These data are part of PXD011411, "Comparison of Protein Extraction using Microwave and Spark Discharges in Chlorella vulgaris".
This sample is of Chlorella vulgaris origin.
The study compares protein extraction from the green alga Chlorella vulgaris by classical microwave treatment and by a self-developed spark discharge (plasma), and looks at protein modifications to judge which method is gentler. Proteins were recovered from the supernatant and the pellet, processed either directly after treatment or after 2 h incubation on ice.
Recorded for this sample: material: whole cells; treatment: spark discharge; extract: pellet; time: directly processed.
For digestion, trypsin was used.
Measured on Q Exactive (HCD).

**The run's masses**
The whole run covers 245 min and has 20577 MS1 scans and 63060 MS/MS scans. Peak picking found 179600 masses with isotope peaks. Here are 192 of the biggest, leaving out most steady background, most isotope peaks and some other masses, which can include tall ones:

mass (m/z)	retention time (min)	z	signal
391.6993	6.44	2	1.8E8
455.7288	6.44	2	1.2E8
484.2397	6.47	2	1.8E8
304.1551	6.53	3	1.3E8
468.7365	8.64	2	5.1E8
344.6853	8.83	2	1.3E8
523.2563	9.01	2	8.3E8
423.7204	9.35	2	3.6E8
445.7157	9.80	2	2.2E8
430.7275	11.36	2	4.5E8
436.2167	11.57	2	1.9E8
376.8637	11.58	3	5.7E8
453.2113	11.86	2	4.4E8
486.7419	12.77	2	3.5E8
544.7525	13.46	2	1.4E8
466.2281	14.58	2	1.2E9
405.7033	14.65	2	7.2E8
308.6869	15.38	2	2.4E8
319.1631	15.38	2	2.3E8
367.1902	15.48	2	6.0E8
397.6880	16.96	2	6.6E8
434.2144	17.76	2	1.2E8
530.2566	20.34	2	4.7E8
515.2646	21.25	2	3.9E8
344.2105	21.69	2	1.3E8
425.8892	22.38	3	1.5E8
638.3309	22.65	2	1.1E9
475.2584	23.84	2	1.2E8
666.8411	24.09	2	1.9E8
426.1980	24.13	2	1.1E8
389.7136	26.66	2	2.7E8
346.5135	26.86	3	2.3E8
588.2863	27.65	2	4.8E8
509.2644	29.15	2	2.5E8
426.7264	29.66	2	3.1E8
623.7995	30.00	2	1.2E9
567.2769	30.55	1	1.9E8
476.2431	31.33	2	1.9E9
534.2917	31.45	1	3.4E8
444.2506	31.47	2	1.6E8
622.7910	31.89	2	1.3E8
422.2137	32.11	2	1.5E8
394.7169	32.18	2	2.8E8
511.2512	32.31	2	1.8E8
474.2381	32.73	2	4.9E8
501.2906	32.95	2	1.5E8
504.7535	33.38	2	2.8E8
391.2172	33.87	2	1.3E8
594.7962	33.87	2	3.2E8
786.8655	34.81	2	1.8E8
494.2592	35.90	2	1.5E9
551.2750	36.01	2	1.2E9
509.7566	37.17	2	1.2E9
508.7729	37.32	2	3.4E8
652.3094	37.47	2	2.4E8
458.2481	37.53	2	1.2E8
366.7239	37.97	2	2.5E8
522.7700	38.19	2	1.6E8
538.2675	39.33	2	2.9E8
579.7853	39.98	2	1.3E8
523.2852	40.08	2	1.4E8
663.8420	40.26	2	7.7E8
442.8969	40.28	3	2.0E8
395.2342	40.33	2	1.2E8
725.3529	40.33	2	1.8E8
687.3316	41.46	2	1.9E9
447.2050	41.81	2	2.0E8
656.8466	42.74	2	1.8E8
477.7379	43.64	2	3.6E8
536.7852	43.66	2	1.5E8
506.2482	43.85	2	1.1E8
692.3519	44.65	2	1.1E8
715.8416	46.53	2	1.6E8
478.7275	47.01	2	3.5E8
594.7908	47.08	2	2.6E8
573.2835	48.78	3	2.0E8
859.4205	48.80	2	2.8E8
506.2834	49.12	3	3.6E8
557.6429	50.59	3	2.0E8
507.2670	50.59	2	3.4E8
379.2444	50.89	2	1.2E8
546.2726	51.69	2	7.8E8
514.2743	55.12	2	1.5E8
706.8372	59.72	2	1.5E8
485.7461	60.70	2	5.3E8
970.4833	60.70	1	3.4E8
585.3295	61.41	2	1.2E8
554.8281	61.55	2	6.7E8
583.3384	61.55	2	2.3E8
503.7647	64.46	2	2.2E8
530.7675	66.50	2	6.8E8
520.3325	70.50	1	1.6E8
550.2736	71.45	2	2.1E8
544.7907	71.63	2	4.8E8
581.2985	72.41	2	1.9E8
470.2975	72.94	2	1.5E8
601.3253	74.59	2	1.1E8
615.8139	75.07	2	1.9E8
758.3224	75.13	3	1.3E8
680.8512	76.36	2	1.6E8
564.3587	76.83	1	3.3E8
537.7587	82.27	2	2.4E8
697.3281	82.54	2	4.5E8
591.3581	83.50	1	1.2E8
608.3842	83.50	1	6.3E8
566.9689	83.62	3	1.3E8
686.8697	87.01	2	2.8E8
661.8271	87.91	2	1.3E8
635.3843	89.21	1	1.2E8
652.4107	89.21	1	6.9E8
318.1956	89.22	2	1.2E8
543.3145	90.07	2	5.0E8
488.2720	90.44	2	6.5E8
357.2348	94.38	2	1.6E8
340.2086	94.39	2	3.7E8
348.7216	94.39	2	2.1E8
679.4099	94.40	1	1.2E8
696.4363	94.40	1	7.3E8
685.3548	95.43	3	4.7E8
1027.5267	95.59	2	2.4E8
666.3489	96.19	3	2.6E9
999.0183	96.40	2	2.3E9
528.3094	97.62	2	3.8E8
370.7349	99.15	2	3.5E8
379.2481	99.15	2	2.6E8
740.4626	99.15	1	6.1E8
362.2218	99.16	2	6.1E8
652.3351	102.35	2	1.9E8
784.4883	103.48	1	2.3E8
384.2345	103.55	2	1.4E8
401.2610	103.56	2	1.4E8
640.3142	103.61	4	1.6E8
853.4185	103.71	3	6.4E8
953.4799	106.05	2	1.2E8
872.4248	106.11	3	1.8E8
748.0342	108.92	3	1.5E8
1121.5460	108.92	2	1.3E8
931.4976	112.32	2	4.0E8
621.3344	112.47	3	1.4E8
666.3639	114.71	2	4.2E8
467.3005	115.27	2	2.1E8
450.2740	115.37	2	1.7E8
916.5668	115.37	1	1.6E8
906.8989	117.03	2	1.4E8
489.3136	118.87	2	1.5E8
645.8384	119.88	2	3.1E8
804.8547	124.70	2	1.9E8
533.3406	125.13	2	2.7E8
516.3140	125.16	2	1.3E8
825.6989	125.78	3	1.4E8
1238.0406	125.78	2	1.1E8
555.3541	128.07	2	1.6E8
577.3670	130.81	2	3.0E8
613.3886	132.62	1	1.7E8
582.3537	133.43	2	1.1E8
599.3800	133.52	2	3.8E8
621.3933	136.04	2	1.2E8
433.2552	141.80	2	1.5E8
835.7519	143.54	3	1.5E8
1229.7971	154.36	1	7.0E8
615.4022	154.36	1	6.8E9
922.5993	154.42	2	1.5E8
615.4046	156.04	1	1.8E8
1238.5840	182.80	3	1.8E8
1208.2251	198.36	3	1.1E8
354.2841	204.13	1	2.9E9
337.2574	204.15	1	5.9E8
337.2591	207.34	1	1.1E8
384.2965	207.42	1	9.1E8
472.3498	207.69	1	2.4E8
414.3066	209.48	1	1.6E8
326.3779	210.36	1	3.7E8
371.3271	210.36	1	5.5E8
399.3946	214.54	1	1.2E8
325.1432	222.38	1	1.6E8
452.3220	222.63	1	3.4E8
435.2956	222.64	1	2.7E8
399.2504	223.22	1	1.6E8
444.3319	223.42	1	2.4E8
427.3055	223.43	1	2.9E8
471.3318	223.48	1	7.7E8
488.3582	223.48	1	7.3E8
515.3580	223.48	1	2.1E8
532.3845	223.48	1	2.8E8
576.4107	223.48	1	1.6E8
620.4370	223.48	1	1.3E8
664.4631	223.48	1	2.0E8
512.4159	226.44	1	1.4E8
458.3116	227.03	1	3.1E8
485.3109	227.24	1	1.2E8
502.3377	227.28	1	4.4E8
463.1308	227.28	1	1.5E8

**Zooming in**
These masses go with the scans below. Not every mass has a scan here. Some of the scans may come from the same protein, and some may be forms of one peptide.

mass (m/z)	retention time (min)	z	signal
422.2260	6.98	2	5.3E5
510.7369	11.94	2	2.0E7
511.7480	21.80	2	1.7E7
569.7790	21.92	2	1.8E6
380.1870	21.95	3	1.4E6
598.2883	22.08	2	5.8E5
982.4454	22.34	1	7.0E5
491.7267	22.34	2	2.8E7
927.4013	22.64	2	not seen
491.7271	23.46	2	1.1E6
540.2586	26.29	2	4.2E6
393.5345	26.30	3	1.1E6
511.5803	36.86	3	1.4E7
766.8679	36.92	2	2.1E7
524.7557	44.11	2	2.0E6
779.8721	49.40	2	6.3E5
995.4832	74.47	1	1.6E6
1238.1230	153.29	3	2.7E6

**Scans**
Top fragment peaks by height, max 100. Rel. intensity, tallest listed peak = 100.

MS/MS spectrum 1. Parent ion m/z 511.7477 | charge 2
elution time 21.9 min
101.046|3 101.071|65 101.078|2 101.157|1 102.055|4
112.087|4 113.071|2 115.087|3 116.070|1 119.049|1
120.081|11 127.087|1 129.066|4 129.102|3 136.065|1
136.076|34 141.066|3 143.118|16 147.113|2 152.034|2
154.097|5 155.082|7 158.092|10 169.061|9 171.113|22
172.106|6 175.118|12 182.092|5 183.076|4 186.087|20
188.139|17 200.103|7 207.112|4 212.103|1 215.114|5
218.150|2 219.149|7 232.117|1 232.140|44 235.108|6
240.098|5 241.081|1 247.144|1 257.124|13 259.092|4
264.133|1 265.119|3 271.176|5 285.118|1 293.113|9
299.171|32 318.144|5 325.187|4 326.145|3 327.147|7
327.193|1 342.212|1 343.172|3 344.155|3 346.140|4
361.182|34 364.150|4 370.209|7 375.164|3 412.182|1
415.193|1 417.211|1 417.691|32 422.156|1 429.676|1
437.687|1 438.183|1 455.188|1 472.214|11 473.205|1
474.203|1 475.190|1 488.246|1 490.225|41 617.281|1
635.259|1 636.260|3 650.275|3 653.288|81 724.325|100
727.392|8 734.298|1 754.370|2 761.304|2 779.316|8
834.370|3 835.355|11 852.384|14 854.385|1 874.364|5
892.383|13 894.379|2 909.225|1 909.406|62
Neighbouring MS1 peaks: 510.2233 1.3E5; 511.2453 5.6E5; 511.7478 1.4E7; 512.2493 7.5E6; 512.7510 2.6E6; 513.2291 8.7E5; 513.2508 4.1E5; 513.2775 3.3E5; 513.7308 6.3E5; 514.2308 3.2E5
Best candidate: LGQAYEEGR
Match probability: 99%
Peak identities: 724.325 [y6], 653.288 [y5], 101.071 [immonium Q], 909.406 [y8], 232.140 [y2], 490.225 [y4], 361.182 [y3], 136.076 [immonium Y], 417.691 [y7-18(2+)], 299.171 [b3], 171.113 [b2], 186.087 [int. GQ], 143.118 [a2], 852.384 [y7], 257.124 [int. GQA], 892.383 [y8-17], 175.118 [y1], 472.214 [y4-18], 835.355 [y7-17], 158.092 [y1-17], 293.113 [int. YE], 327.147 [y5(2+)], 200.103 [int. QA], 370.209 [b4], 235.108 [int. AY], 172.106 [int. QA-28], 271.176 [a3], 318.144 [y5-18(2+)], 215.114 [y2-17], 207.112 [int. AY-28], 112.087 [immonium R-17], 259.092 [int. EE], 364.150 [int. AYE], 102.055 [immonium E], 346.140 [int. AYE-18], 834.370 [y7-18], 344.155 [y3-17], 343.172 [y3-18], 265.119 [int. YE-28], 636.260 [y5-17], 422.156 [int. YEE], 241.081 [int. EE-18], 342.212 [a4]

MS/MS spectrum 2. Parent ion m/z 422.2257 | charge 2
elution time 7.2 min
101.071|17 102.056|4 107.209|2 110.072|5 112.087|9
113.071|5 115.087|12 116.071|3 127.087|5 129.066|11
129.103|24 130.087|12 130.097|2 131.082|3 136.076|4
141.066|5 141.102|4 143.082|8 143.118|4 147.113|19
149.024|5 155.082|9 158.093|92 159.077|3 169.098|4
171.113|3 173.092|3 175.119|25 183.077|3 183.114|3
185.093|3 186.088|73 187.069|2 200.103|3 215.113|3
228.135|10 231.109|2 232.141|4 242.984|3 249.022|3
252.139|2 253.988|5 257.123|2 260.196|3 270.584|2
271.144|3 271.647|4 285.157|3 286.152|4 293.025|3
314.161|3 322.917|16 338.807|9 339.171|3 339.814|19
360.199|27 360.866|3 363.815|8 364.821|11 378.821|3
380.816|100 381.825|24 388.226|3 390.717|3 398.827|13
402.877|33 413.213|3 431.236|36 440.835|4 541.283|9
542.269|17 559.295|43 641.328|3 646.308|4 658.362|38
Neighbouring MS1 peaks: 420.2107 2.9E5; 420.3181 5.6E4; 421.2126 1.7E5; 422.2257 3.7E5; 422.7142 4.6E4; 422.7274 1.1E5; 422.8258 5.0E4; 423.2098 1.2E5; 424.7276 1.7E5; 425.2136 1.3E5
Best candidate: [Carbamidomethyl]-GAVQAGAGR
Match probability: 70%
Other contenders: none of these [30%]
Peak identities: 158.093 [a2], 186.088 [b2], 559.295 [y6], 658.362 [y7], 431.236 [y5], 360.199 [y4], 175.119 [y1], 542.269 [y6-17], 101.071 [immonium Q], 129.066 [int. AG], 228.135 [int. VQ], 112.087 [immonium R-17], 232.141 [y2], 286.152 [y3-17], 143.118 [int. AV-28], 285.157 [b3], 200.103 [int. QA], 171.113 [int. AV], 413.213 [b4], 215.113 [y2-17], 257.123 [int. QAG]

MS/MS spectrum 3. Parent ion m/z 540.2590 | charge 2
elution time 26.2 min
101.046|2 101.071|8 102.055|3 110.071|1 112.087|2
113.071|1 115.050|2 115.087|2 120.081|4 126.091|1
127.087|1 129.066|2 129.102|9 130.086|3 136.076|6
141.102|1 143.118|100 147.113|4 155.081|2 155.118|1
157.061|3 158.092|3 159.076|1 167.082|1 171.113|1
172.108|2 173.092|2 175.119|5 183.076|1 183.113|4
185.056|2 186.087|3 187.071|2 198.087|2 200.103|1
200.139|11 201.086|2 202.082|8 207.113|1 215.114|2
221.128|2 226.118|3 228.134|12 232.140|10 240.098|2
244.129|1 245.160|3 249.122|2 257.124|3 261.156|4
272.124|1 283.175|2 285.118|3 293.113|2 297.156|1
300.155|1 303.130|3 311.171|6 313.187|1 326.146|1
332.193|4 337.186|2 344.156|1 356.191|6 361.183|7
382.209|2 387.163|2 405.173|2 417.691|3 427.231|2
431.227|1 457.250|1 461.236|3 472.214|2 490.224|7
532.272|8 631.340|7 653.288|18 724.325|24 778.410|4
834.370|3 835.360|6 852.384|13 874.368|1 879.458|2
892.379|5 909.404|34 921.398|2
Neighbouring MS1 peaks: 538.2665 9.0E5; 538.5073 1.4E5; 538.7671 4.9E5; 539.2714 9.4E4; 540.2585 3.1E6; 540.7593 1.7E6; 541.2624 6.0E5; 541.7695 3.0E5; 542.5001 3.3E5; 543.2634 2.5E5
Relative to scan 1, the neutral mass is about 57.02 Da heavier. Shared peaks include that scan's y1, y2, y3, y4, y5, y6, y7 and y8. Shifted by that mass: that scan's b2 to 228.134, b3 to 356.191, b4 to 427.231.
Best candidate: [Carbamidomethyl]-LGQAYEEGR
Match probability: 85%
Other contenders: none of these [15%]
Peak identities: 143.118 [a1], 909.404 [y8], 724.325 [y6], 653.288 [y5], 852.384 [y7], 228.134 [b2], 200.139 [a2], 232.140 [y2], 101.071 [immonium Q], 490.224 [y4], 361.183 [y3], 136.076 [immonium Y], 835.360 [y7-17], 356.191 [b3], 175.119 [y1], 892.379 [y8-17], 158.092 [y1-17], 257.124 [int. GQA], 102.055 [immonium E], 417.691 [y7-18(2+)], 186.087 [int. GQ], 834.370 [y7-18], 427.231 [b4], 215.114 [y2-17], 293.113 [int. YE], 172.108 [int. QA-28], 112.087 [immonium R-17], 187.071 [int. EG], 472.214 [y4-18], 344.156 [y3-17], 200.103 [int. QA], 171.113 [b1], 159.076 [int. EG-28]

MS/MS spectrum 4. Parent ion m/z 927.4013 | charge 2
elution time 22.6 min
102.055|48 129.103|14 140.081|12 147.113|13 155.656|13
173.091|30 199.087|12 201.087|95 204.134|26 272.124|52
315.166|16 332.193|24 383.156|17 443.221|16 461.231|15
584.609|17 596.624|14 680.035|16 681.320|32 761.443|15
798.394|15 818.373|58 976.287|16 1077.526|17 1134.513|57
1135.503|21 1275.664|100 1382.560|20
Best candidate: EAAEATM[Oxidation]GSATHGYEQGK
Match probability: 99%
Peak identities: 201.087 [b2], 818.373 [y7], 1134.513 [y11], 272.124 [b3], 102.055 [a1], 681.320 [y6], 173.091 [a2], 204.134 [y2], 332.193 [y3], 383.156 [b4-18], 315.166 [y3-17], 443.221 [y4-18], 461.231 [y4], 129.103 [y1-18], 147.113 [y1]

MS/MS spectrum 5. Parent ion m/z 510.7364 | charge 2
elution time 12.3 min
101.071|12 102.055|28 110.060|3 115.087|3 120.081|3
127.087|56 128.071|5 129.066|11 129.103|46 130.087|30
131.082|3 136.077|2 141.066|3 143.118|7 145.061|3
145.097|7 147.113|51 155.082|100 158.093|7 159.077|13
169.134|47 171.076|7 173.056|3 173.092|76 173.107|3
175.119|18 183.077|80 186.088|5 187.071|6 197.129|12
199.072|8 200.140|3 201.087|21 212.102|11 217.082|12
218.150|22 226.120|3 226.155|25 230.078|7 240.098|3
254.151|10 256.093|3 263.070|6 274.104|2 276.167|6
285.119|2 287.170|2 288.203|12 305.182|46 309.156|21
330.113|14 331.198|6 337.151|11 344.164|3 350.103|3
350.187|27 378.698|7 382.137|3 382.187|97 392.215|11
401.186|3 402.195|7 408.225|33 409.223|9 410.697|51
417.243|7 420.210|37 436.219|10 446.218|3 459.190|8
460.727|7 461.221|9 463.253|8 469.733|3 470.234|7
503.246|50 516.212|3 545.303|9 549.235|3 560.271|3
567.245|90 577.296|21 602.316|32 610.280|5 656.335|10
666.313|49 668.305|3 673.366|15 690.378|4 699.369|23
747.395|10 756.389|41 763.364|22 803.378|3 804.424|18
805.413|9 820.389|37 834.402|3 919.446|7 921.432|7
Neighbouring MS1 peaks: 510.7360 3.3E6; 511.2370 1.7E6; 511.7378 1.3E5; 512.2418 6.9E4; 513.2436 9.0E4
Best candidate: EAGPVM[Oxidation]DSAK
Match probability: 99%
Peak identities: 155.082 [int. GP], 382.187 [y7(2+)], 567.245 [y5], 183.077 [b2-18], 173.092 [a2], 127.087 [int. GP-28], 410.697 [y8(2+)], 147.113 [y1], 503.246 [y5-64], 666.313 [y6], 169.134 [int. PV-28], 305.182 [y3], 129.103 [y1-18], 756.389 [y8-64], 820.389 [y8], 420.210 [y4], 602.316 [y6-64], 130.087 [y1-17], 102.055 [a1], 350.187 [y7-64(2+)], 699.369 [y7-64], 763.364 [y7], 218.150 [y2], 201.087 [b2], 159.077 [int. SA], 101.071 [int. AG-28], 197.129 [int. PV], 337.151 [b4-18], 129.066 [int. AG], 254.151 [int. GPV], 436.219 [b5-18], 459.190 [int. PVM[Oxidation]D], 402.195 [y4-18], 378.698 [y8-64(2+)], 263.070 [int. M[Oxidation]D], 344.164 [int. PVM[Oxidation]], 240.098 [b3-18], 350.103 [int. M[Oxidation]DS], 549.235 [y5-18], 446.218 [y9(2+)], 131.082 [int. SA-28], 200.140 [y2-18], 141.066 [int. SA-18], 256.093 [int. DSA-18], 226.120 [int. AGP], 401.186 [int. GPVM[Oxidation]], 274.104 [int. DSA], 287.170 [y3-18]

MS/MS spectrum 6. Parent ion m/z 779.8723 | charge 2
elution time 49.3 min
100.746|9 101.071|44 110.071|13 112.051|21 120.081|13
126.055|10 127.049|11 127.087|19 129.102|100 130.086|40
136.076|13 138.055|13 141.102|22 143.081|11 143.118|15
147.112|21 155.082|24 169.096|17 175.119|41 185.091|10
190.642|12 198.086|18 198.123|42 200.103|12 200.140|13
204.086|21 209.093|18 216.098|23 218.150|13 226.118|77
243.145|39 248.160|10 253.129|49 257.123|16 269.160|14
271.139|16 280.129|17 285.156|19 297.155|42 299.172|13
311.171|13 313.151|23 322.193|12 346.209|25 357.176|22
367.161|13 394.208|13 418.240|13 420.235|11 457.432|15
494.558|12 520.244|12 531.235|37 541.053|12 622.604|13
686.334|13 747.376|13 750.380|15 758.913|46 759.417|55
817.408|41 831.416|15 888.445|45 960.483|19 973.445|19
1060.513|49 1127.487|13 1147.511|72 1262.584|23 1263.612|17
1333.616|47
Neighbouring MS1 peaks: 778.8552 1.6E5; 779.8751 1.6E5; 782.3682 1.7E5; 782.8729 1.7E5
Best candidate: [Delta:H(2)C(2)]-QAASDTAAAAQESVGR
Match probability: 40%
Other contenders: none of these [60%]
Peak identities: 226.118 [b2], 1333.616 [y14], 888.445 [y9], 101.071 [immonium Q], 198.123 [a2], 297.155 [b3], 817.408 [y8], 175.119 [y1], 155.082 [b1], 1262.584 [y13], 127.087 [a1], 285.156 [int. AAAA], 209.093 [b2-17], 280.129 [b3-17], 271.139 [int. AAQ], 269.160 [a3], 367.161 [b4-17], 418.240 [y4]

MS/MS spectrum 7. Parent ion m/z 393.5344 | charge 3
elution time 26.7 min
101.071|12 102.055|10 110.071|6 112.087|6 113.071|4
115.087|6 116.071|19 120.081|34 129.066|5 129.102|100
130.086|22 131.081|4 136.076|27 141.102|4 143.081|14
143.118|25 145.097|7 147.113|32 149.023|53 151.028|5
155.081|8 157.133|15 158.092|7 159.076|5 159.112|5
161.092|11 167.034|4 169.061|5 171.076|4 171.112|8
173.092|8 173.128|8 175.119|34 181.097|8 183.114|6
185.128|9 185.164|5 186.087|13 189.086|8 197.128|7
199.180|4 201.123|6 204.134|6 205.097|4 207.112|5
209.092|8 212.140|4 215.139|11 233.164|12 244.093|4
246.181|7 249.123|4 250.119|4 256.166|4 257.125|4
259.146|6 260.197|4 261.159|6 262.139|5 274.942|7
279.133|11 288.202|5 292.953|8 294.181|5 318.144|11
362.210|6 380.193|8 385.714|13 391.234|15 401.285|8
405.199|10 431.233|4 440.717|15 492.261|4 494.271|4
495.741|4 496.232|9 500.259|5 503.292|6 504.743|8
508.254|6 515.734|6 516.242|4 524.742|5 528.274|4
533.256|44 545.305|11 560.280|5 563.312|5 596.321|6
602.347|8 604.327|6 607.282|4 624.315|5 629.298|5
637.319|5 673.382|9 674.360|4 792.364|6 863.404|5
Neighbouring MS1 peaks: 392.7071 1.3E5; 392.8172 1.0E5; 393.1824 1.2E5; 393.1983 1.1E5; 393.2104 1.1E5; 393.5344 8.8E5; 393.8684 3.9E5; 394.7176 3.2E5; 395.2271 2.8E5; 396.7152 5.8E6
Against scan 1, the neutral mass is about 156.10 Da heavier. Shared peaks include that scan's b2 and y1. Moved by the same mass, divided by the ion's charge: scan 1's y5(2+) to 405.199 (y6(2+) here).
Best candidate: LGQAYEEGRR
Match probability: 99%
Peak identities: 533.256 [y9(2+)], 175.119 [y1], 136.076 [immonium Y], 143.118 [a2], 440.717 [y7(2+)], 101.071 [immonium Q], 405.199 [y6(2+)], 102.055 [immonium E], 496.232 [y8-17(2+)], 504.743 [y8(2+)], 171.112 [b2], 158.092 [y1-17], 112.087 [immonium R-17], 259.146 [y4(2+)], 792.364 [y6-17], 524.742 [y9-17(2+)], 863.404 [y7-17], 629.298 [y5-17], 500.259 [y4-17], 257.125 [int. GQA], 516.242 [b5-17], 495.741 [y8-18(2+)]

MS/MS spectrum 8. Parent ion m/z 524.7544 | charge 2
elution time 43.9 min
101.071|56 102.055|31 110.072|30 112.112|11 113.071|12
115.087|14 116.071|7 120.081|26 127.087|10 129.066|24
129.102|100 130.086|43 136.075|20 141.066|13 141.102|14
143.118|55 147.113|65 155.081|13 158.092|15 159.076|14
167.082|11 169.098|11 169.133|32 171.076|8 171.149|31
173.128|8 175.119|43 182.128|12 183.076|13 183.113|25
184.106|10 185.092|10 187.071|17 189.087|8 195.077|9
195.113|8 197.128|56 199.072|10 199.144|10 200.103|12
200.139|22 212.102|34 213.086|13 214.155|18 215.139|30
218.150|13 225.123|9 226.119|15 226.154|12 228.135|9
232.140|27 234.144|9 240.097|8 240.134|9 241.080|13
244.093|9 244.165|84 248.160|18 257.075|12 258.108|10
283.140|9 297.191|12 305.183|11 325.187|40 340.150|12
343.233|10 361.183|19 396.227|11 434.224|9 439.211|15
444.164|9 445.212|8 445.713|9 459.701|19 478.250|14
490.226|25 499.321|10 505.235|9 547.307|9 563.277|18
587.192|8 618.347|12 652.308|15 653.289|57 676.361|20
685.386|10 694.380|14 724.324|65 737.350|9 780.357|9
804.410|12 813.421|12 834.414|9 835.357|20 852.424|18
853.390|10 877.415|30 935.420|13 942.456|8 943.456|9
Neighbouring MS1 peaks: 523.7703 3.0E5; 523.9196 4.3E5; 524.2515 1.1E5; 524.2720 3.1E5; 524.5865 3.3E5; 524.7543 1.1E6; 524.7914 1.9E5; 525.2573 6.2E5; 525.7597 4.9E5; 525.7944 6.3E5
Against scan 1, this peptide measures about 26.01 Da heavier. Shared peaks include that scan's y1, y2, y3, y4, y5 and y6. Moved by the same mass: scan 1's b2 to 197.128, b3 to 325.187, b4 to 396.227.
Best candidate: [Delta:H(2)C(2)]-LGQAYEEGR
Match probability: 80%
Other contenders: none of these [20%]
Peak identities: 724.324 [y6], 653.289 [y5], 101.071 [immonium Q], 197.128 [b2], 175.119 [y1], 325.187 [b3], 169.133 [a2], 102.055 [immonium E], 232.140 [y2], 490.226 [y4], 136.075 [immonium Y], 835.357 [y7-17], 361.183 [y3], 158.092 [y1-17], 297.191 [a3], 112.112 [a1], 396.227 [b4]

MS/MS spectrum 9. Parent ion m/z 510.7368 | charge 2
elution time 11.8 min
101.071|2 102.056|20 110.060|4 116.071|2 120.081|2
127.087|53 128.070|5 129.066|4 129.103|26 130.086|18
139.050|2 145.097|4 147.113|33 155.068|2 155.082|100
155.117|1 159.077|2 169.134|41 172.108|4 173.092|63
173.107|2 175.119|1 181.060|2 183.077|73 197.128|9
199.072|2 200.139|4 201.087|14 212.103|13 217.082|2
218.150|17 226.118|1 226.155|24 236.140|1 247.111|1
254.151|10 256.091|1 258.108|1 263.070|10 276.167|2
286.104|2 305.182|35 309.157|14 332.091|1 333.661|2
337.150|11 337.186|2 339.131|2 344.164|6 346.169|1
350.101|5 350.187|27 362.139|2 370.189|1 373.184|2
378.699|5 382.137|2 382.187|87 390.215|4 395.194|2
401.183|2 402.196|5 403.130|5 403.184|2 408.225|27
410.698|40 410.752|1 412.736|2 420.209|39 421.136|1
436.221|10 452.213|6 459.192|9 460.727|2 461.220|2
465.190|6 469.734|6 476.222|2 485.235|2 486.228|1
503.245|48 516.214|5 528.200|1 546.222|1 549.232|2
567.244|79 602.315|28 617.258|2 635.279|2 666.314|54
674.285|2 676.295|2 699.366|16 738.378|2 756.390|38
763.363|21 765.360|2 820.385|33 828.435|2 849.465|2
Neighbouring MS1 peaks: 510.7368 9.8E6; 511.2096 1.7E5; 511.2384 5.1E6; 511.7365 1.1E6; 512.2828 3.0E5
The same precursor as scan 5. Shared peaks include scan 5's y3, y4, y5, y6, y7, y7(2+), y8 and y8(2+).
Best candidate: EAGPVM[Oxidation]DSAK
Match probability: 99%
Peak identities: 155.082 [int. GP], 382.187 [y7(2+)], 567.244 [y5], 183.077 [b2-18], 173.092 [a2], 666.314 [y6], 127.087 [int. GP-28], 503.245 [y5-64], 169.134 [int. PV-28], 410.698 [y8(2+)], 420.209 [y4], 756.390 [y8-64], 305.182 [y3], 820.385 [y8], 147.113 [y1], 602.315 [y6-64], 350.187 [y7-64(2+)], 129.103 [y1-18], 763.363 [y7], 102.056 [a1], 130.086 [y1-17], 218.150 [y2], 699.366 [y7-64], 201.087 [b2], 337.150 [b4-18], 263.070 [int. M[Oxidation]D], 436.221 [b5-18], 254.151 [int. GPV], 197.128 [int. PV], 459.192 [int. PVM[Oxidation]D], 344.164 [int. PVM[Oxidation]], 402.196 [y4-18], 350.101 [int. M[Oxidation]DS], 378.699 [y8-64(2+)], 129.066 [int. AG], 200.139 [y2-18], 101.071 [int. AG-28], 401.183 [int. GPVM[Oxidation]], 159.077 [int. SA], 333.661 [y6(2+)], 373.184 [y7-18(2+)], 403.184 [y4-17], 362.139 [int. VM[Oxidation]D], 549.232 [y5-18], 617.258 [int. PVM[Oxidation]DSA], 258.108 [b3], 226.118 [int. AGP], 332.091 [int. M[Oxidation]DS-18], 546.222 [int. PVM[Oxidation]DS], 247.111 [int. VM[Oxidation]], 421.136 [int. M[Oxidation]DSA]

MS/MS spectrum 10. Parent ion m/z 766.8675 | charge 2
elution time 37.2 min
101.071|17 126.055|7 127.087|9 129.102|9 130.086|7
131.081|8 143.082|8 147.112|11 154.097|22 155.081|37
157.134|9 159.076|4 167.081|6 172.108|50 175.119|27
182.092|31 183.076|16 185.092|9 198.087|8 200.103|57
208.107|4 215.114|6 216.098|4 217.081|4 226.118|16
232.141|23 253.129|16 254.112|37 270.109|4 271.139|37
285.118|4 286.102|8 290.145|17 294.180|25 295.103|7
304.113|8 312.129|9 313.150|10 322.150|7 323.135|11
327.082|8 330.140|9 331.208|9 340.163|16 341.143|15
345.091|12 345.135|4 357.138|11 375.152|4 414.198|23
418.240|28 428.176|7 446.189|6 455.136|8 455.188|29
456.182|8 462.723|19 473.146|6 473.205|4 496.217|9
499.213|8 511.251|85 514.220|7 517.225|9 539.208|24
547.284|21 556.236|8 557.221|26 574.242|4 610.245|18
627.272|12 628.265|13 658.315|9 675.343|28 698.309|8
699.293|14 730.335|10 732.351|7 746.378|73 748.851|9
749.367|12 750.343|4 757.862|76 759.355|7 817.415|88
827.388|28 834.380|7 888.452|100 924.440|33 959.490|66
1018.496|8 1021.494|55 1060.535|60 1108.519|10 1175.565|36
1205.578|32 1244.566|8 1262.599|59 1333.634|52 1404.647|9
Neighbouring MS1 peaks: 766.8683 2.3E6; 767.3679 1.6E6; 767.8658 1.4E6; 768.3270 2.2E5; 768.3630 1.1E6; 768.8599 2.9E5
Best candidate: QAASDTAAAAQESVGR
Match probability: 99%
Peak identities: 888.452 [y9], 817.415 [y8], 757.862 [parent-18(2+)], 746.378 [y7], 959.490 [y10], 1060.535 [y11], 1262.599 [y13], 200.103 [b2], 1333.634 [y14], 172.108 [a2], 254.112 [b3-17], 271.139 [b3], 1175.565 [y12], 182.092 [b2-18], 455.188 [b5-18], 418.240 [y4], 675.343 [y6], 175.119 [y1], 557.221 [b6-17], 232.141 [y2], 547.284 [y5], 101.071 [a1], 183.076 [b2-17], 253.129 [b3-18], 340.163 [b4-18], 341.143 [b4-17], 699.293 [b8-17], 627.272 [b7-18], 658.315 [y6-17], 331.208 [y3], 131.081 [int. AS-28], 304.113 [int. SDT], 286.102 [int. SDT-18], 143.082 [int. AA], 698.309 [b8-18], 556.236 [b6-18], 215.114 [y2-17], 159.076 [int. AS], 217.081 [int. DT], 574.242 [b6], 375.152 [int. ASDT]
Apparently also in the isolation window: AGGGSPSPPPPEVDDR, charge 2, m/z 767.86; its peaks: 290.145 [y2], 330.140 [b5], 730.335 [y6], 827.388 [y7], 924.440 [y8], 1021.494 [y9], 1108.519 [y10], 1205.578 [y11]

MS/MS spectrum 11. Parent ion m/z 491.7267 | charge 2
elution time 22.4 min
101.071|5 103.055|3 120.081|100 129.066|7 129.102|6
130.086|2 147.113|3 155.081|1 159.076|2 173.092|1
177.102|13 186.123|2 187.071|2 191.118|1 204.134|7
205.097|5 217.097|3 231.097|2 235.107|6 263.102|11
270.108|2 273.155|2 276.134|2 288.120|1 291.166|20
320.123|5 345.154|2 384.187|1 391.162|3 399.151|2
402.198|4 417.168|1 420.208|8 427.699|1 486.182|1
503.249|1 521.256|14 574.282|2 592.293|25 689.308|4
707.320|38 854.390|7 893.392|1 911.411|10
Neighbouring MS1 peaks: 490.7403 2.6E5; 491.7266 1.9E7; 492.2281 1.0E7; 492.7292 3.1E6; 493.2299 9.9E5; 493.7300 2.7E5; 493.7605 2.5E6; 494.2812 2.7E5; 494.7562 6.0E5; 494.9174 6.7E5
Best candidate: AGFDATESGK
Match probability: 99%
Peak identities: 120.081 [immonium F], 707.320 [y7], 592.293 [y6], 291.166 [y3], 521.256 [y5], 177.102 [int. GF-28], 263.102 [int. FD], 911.411 [y9], 420.208 [y4], 204.134 [y2], 129.066 [b2], 854.390 [y8], 235.107 [int. FD-28], 129.102 [y1-18], 320.123 [int. GFD], 101.071 [a2], 205.097 [int. GF], 402.198 [y4-18], 689.308 [y7-18], 391.162 [b4], 147.113 [y1], 574.282 [y6-18], 276.134 [b3], 187.071 [int. DA], 130.086 [y1-17], 186.123 [y2-18], 270.108 [int. DAT-18], 231.097 [int. TE], 273.155 [y3-18], 159.076 [int. DA-28], 155.081 [int. AT-18], 288.120 [int. DAT], 427.699 [y8(2+)], 503.249 [y5-18], 173.092 [int. AT], 893.392 [y9-18]

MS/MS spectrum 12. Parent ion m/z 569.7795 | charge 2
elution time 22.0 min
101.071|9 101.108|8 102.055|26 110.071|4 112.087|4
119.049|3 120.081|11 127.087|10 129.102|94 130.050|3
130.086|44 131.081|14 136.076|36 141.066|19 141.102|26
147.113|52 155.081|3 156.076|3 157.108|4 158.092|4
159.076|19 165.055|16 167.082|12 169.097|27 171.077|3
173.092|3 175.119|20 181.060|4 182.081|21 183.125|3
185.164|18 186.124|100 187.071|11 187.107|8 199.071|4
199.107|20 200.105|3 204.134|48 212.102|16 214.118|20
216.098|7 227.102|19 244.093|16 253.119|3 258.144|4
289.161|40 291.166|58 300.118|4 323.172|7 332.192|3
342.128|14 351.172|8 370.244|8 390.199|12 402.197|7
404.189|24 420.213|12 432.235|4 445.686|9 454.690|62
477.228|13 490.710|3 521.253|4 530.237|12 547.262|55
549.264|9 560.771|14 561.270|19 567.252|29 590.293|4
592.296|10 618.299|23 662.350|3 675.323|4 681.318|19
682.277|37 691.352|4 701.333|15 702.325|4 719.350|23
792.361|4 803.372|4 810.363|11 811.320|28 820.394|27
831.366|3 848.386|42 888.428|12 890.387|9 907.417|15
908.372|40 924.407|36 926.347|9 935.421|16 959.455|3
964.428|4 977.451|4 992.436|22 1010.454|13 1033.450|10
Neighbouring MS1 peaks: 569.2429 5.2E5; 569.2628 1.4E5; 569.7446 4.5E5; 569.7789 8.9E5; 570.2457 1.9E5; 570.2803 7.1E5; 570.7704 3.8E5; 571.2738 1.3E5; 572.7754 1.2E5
Compared with scan 11, the neutral mass is about 156.11 Da heavier. Shared peaks include scan 11's y1, y2, y3, y4, y5 and y6. Shifted by that mass: that scan's b3 to 432.235 (b4 here), b4 to 547.262 (b5 here).
Best candidate: RAGFDATESGK
Match probability: 99%
Peak identities: 186.124 [y2-18], 129.102 [y1-18], 291.166 [y3], 547.262 [b5], 147.113 [y1], 204.134 [y2], 130.086 [y1-17], 848.386 [b8], 820.394 [a8], 102.055 [immonium E], 719.350 [b7], 618.299 [b6], 992.436 [b10], 561.270 [parent-17(2+)], 935.421 [b9], 701.333 [b7-18], 560.771 [parent-18(2+)], 530.237 [b5-17], 420.213 [y4], 120.081 [immonium F], 592.296 [y6], 351.172 [b7-18(2+)], 101.108 [immonium K], 187.107 [y2-17], 402.197 [y4-18], 964.428 [y10-18], 702.325 [b7-17], 521.253 [y5], 112.087 [immonium R-17], 691.352 [a7], 432.235 [b4], 831.366 [b8-17]
Apparently also in the isolation window: SAGEEIEGTSR, charge 2, m/z 568.27; its peaks: 159.076 [b2], 175.119 [y1], 216.098 [b3], 549.264 [y5], 662.350 [y6], 977.451 [y9]

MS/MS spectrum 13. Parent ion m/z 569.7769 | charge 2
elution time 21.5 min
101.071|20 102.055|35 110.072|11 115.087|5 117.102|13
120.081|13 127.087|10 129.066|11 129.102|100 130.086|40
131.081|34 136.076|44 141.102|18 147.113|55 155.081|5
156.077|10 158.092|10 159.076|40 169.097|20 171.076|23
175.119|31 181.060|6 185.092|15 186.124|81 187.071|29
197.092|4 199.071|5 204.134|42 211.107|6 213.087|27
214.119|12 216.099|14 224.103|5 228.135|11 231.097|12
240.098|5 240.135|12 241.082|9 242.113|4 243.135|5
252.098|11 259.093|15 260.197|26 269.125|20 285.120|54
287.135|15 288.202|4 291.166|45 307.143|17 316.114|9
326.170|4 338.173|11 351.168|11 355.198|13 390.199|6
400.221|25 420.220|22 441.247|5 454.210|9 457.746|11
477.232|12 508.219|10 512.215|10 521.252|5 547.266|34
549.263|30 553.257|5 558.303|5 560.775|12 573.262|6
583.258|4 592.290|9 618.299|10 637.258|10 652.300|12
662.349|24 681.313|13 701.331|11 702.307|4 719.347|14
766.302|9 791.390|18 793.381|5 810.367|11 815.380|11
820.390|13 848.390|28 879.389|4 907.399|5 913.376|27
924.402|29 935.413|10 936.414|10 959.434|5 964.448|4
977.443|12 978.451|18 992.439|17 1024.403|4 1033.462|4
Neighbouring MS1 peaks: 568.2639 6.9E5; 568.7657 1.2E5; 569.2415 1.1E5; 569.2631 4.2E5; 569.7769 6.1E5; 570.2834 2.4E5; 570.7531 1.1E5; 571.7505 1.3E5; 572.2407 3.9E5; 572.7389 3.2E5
Same precursor as scan 12. Shared peaks include scan 12's b8, b9, b10, y1, y2, y3, y5 and y6.
Best candidate: RAGFDATESGK
Match probability: 99%
Peak identities: 129.102 [y1-18], 186.124 [y2-18], 147.113 [y1], 291.166 [y3], 204.134 [y2], 130.086 [y1-17], 102.055 [immonium E], 547.266 [b5], 848.390 [b8], 992.439 [b10], 719.347 [b7], 820.390 [a8], 120.081 [immonium F], 560.775 [parent-18(2+)], 701.331 [b7-18], 351.168 [b7-18(2+)], 936.414 [b9 isotope], 935.413 [b9], 618.299 [b6], 592.290 [y6], 521.252 [y5], 964.448 [a10]
Apparently also in the isolation window: SAGEEIEGTSR, charge 2, m/z 568.26; its peaks: 159.076 [b2], 175.119 [y1], 216.099 [b3], 420.220 [y4], 549.263 [y5], 662.349 [y6], 791.390 [y7]

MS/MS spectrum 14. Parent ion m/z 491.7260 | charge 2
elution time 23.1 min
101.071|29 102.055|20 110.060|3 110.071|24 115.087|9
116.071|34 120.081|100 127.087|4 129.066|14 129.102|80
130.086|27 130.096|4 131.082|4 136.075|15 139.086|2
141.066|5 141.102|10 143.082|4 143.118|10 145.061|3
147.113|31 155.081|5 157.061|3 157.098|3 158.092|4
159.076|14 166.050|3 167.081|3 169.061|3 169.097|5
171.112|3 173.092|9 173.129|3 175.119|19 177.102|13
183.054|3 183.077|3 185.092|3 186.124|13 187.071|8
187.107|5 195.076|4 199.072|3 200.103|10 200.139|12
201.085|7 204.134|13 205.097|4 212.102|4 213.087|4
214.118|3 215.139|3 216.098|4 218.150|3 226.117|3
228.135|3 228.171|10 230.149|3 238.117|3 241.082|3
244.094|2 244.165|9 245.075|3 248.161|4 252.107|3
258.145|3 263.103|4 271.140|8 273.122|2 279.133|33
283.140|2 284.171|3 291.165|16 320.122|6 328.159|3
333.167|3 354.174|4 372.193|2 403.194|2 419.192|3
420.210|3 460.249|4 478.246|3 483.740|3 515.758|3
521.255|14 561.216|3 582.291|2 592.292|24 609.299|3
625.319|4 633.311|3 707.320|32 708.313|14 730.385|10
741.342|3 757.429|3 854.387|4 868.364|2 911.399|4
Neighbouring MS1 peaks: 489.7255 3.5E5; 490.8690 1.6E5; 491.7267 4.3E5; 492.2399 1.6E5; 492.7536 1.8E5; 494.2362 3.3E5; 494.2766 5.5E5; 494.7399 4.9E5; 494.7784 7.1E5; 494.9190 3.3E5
The same precursor as scan 11. Shared peaks include scan 11's y1, y2, y3, y4, y5, y6, y7 and y8.
Best candidate: AGFDATESGK
Match probability: 99%
Peak identities: 120.081 [immonium F], 129.102 [y1-18], 707.320 [y7], 147.113 [y1], 101.071 [a2], 130.086 [y1-17], 592.292 [y6], 102.055 [immonium E], 291.165 [y3], 521.255 [y5], 129.066 [b2], 204.134 [y2], 186.124 [y2-18], 320.122 [int. GFD], 187.107 [y2-17], 854.387 [y8], 420.210 [y4]

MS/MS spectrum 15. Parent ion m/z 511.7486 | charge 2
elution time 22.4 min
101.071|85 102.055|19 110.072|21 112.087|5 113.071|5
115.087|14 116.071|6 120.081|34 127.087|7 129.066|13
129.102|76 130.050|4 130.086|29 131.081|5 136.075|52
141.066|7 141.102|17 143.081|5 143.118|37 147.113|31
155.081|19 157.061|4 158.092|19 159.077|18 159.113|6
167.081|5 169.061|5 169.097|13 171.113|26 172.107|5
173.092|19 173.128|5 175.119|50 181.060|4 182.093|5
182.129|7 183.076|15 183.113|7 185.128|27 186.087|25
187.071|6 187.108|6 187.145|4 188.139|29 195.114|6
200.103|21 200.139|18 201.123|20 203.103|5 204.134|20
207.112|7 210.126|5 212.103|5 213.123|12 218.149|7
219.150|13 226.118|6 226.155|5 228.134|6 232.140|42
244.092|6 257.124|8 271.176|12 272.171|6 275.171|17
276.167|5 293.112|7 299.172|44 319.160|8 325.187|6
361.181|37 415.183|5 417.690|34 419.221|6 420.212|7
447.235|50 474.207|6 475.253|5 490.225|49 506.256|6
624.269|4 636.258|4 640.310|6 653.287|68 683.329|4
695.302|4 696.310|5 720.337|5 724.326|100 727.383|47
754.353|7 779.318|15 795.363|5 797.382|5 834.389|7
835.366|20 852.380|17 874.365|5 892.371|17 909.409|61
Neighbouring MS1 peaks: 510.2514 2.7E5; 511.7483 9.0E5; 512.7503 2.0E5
The same precursor as scan 1. Shared peaks include scan 1's y1, y2, y3, y4, y5, y6, y7 and y8.
Best candidate: LGQAYEEGR
Match probability: 99%
Peak identities: 724.326 [y6], 101.071 [immonium Q], 653.287 [y5], 909.409 [y8], 136.075 [immonium Y], 175.119 [y1], 490.225 [y4], 299.172 [b3], 232.140 [y2], 361.181 [y3], 143.118 [a2], 417.690 [y7-18(2+)], 171.113 [b2], 186.087 [int. GQ], 200.103 [int. QA], 158.092 [y1-17], 102.055 [immonium E], 159.077 [int. EG-28], 892.371 [y8-17], 852.380 [y7], 271.176 [a3], 257.124 [int. GQA], 293.112 [int. YE], 187.071 [int. EG], 172.107 [int. QA-28], 169.061 [int. EG-18], 112.087 [immonium R-17], 636.258 [y5-17]

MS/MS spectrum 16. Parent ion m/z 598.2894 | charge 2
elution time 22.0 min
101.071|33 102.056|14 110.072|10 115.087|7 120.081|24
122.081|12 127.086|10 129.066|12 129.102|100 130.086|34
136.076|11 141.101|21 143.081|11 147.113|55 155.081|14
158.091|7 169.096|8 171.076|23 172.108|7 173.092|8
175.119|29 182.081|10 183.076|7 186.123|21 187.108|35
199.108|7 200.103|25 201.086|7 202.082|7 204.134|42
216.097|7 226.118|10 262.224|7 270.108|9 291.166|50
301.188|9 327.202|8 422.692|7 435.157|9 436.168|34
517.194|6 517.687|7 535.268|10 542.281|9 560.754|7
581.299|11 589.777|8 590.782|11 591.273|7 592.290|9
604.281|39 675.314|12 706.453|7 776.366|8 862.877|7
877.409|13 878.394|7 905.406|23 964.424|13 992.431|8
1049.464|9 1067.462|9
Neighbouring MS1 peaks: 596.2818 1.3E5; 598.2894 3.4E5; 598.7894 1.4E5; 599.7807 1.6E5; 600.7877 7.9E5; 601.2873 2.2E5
Compared with scan 12, the neutral mass is about 57.02 Da heavier. Shared peaks include scan 12's y1, y2, y3 and y6. Moved by the same mass: that scan's b5 to 604.281, b6 to 675.314, b7 to 776.366, b8 to 905.406, b9 to 992.431.
Best candidate: [Carbamidomethyl]-RAGFDATESGK
Match probability: 65%
Other contenders: none of these [35%]
Peak identities: 129.102 [y1-18], 147.113 [y1], 291.166 [y3], 204.134 [y2], 604.281 [b5], 187.108 [y2-17], 130.086 [y1-17], 120.081 [immonium F], 905.406 [b8], 186.123 [y2-18], 102.056 [immonium E], 877.409 [a8], 964.424 [y10-18], 675.314 [b6], 1049.464 [b10], 592.290 [y6], 992.431 [b9], 589.777 [parent-17(2+)], 776.366 [b7]

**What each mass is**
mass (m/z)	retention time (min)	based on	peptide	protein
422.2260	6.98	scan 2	[Carbamidomethyl]-GAVQAGAGR (uncertain)	Uncharacterized protein (A0A9D4TGZ0), if the peptide is right
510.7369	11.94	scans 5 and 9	EAGPVM[Oxidation]DSAK	Uncharacterized protein (A0A9D4TGZ0)
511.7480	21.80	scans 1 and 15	LGQAYEEGR	Uncharacterized protein (A0A9D4TGZ0)
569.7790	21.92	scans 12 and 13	RAGFDATESGK	Uncharacterized protein (A0A9D4TGZ0)
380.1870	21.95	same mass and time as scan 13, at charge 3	RAGFDATESGK	Uncharacterized protein (A0A9D4TGZ0)
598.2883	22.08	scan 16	[Carbamidomethyl]-RAGFDATESGK (uncertain)	Uncharacterized protein (A0A9D4TGZ0), if the peptide is right
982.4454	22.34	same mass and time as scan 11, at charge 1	AGFDATESGK	Uncharacterized protein (A0A9D4TGZ0)
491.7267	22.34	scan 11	AGFDATESGK	Uncharacterized protein (A0A9D4TGZ0)
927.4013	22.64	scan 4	EAAEATM[Oxidation]GSATHGYEQGK	Uncharacterized protein (A0A9D4TGZ0)
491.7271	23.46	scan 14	AGFDATESGK	Uncharacterized protein (A0A9D4TGZ0)
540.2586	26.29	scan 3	[Carbamidomethyl]-LGQAYEEGR	Uncharacterized protein (A0A9D4TGZ0)
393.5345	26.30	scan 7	LGQAYEEGRR	Uncharacterized protein (A0A9D4TGZ0)
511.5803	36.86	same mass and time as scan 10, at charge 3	QAASDTAAAAQESVGR	Uncharacterized protein (A0A9D4TGZ0)
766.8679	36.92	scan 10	QAASDTAAAAQESVGR	Uncharacterized protein (A0A9D4TGZ0)
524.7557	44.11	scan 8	[Delta:H(2)C(2)]-LGQAYEEGR (uncertain)	Uncharacterized protein (A0A9D4TGZ0), if the peptide is right
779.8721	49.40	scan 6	[Delta:H(2)C(2)]-QAASDTAAAAQESVGR (only a guess)	Uncharacterized protein (A0A9D4TGZ0), if the peptide is right
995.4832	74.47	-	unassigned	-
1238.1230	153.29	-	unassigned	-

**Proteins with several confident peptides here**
- Scans 1, 3, 4, 5, 7, 9, 10, 11, 12, 13, 14 and 15: 7 peptides of Uncharacterized protein (D9Q98_008985, A0A9D4TGZ0). These scans cover residues 607-624, 626-635, 647-662 and 707-726 of its 864 residues. Scans 2, 6, 8 and 16 may belong here too.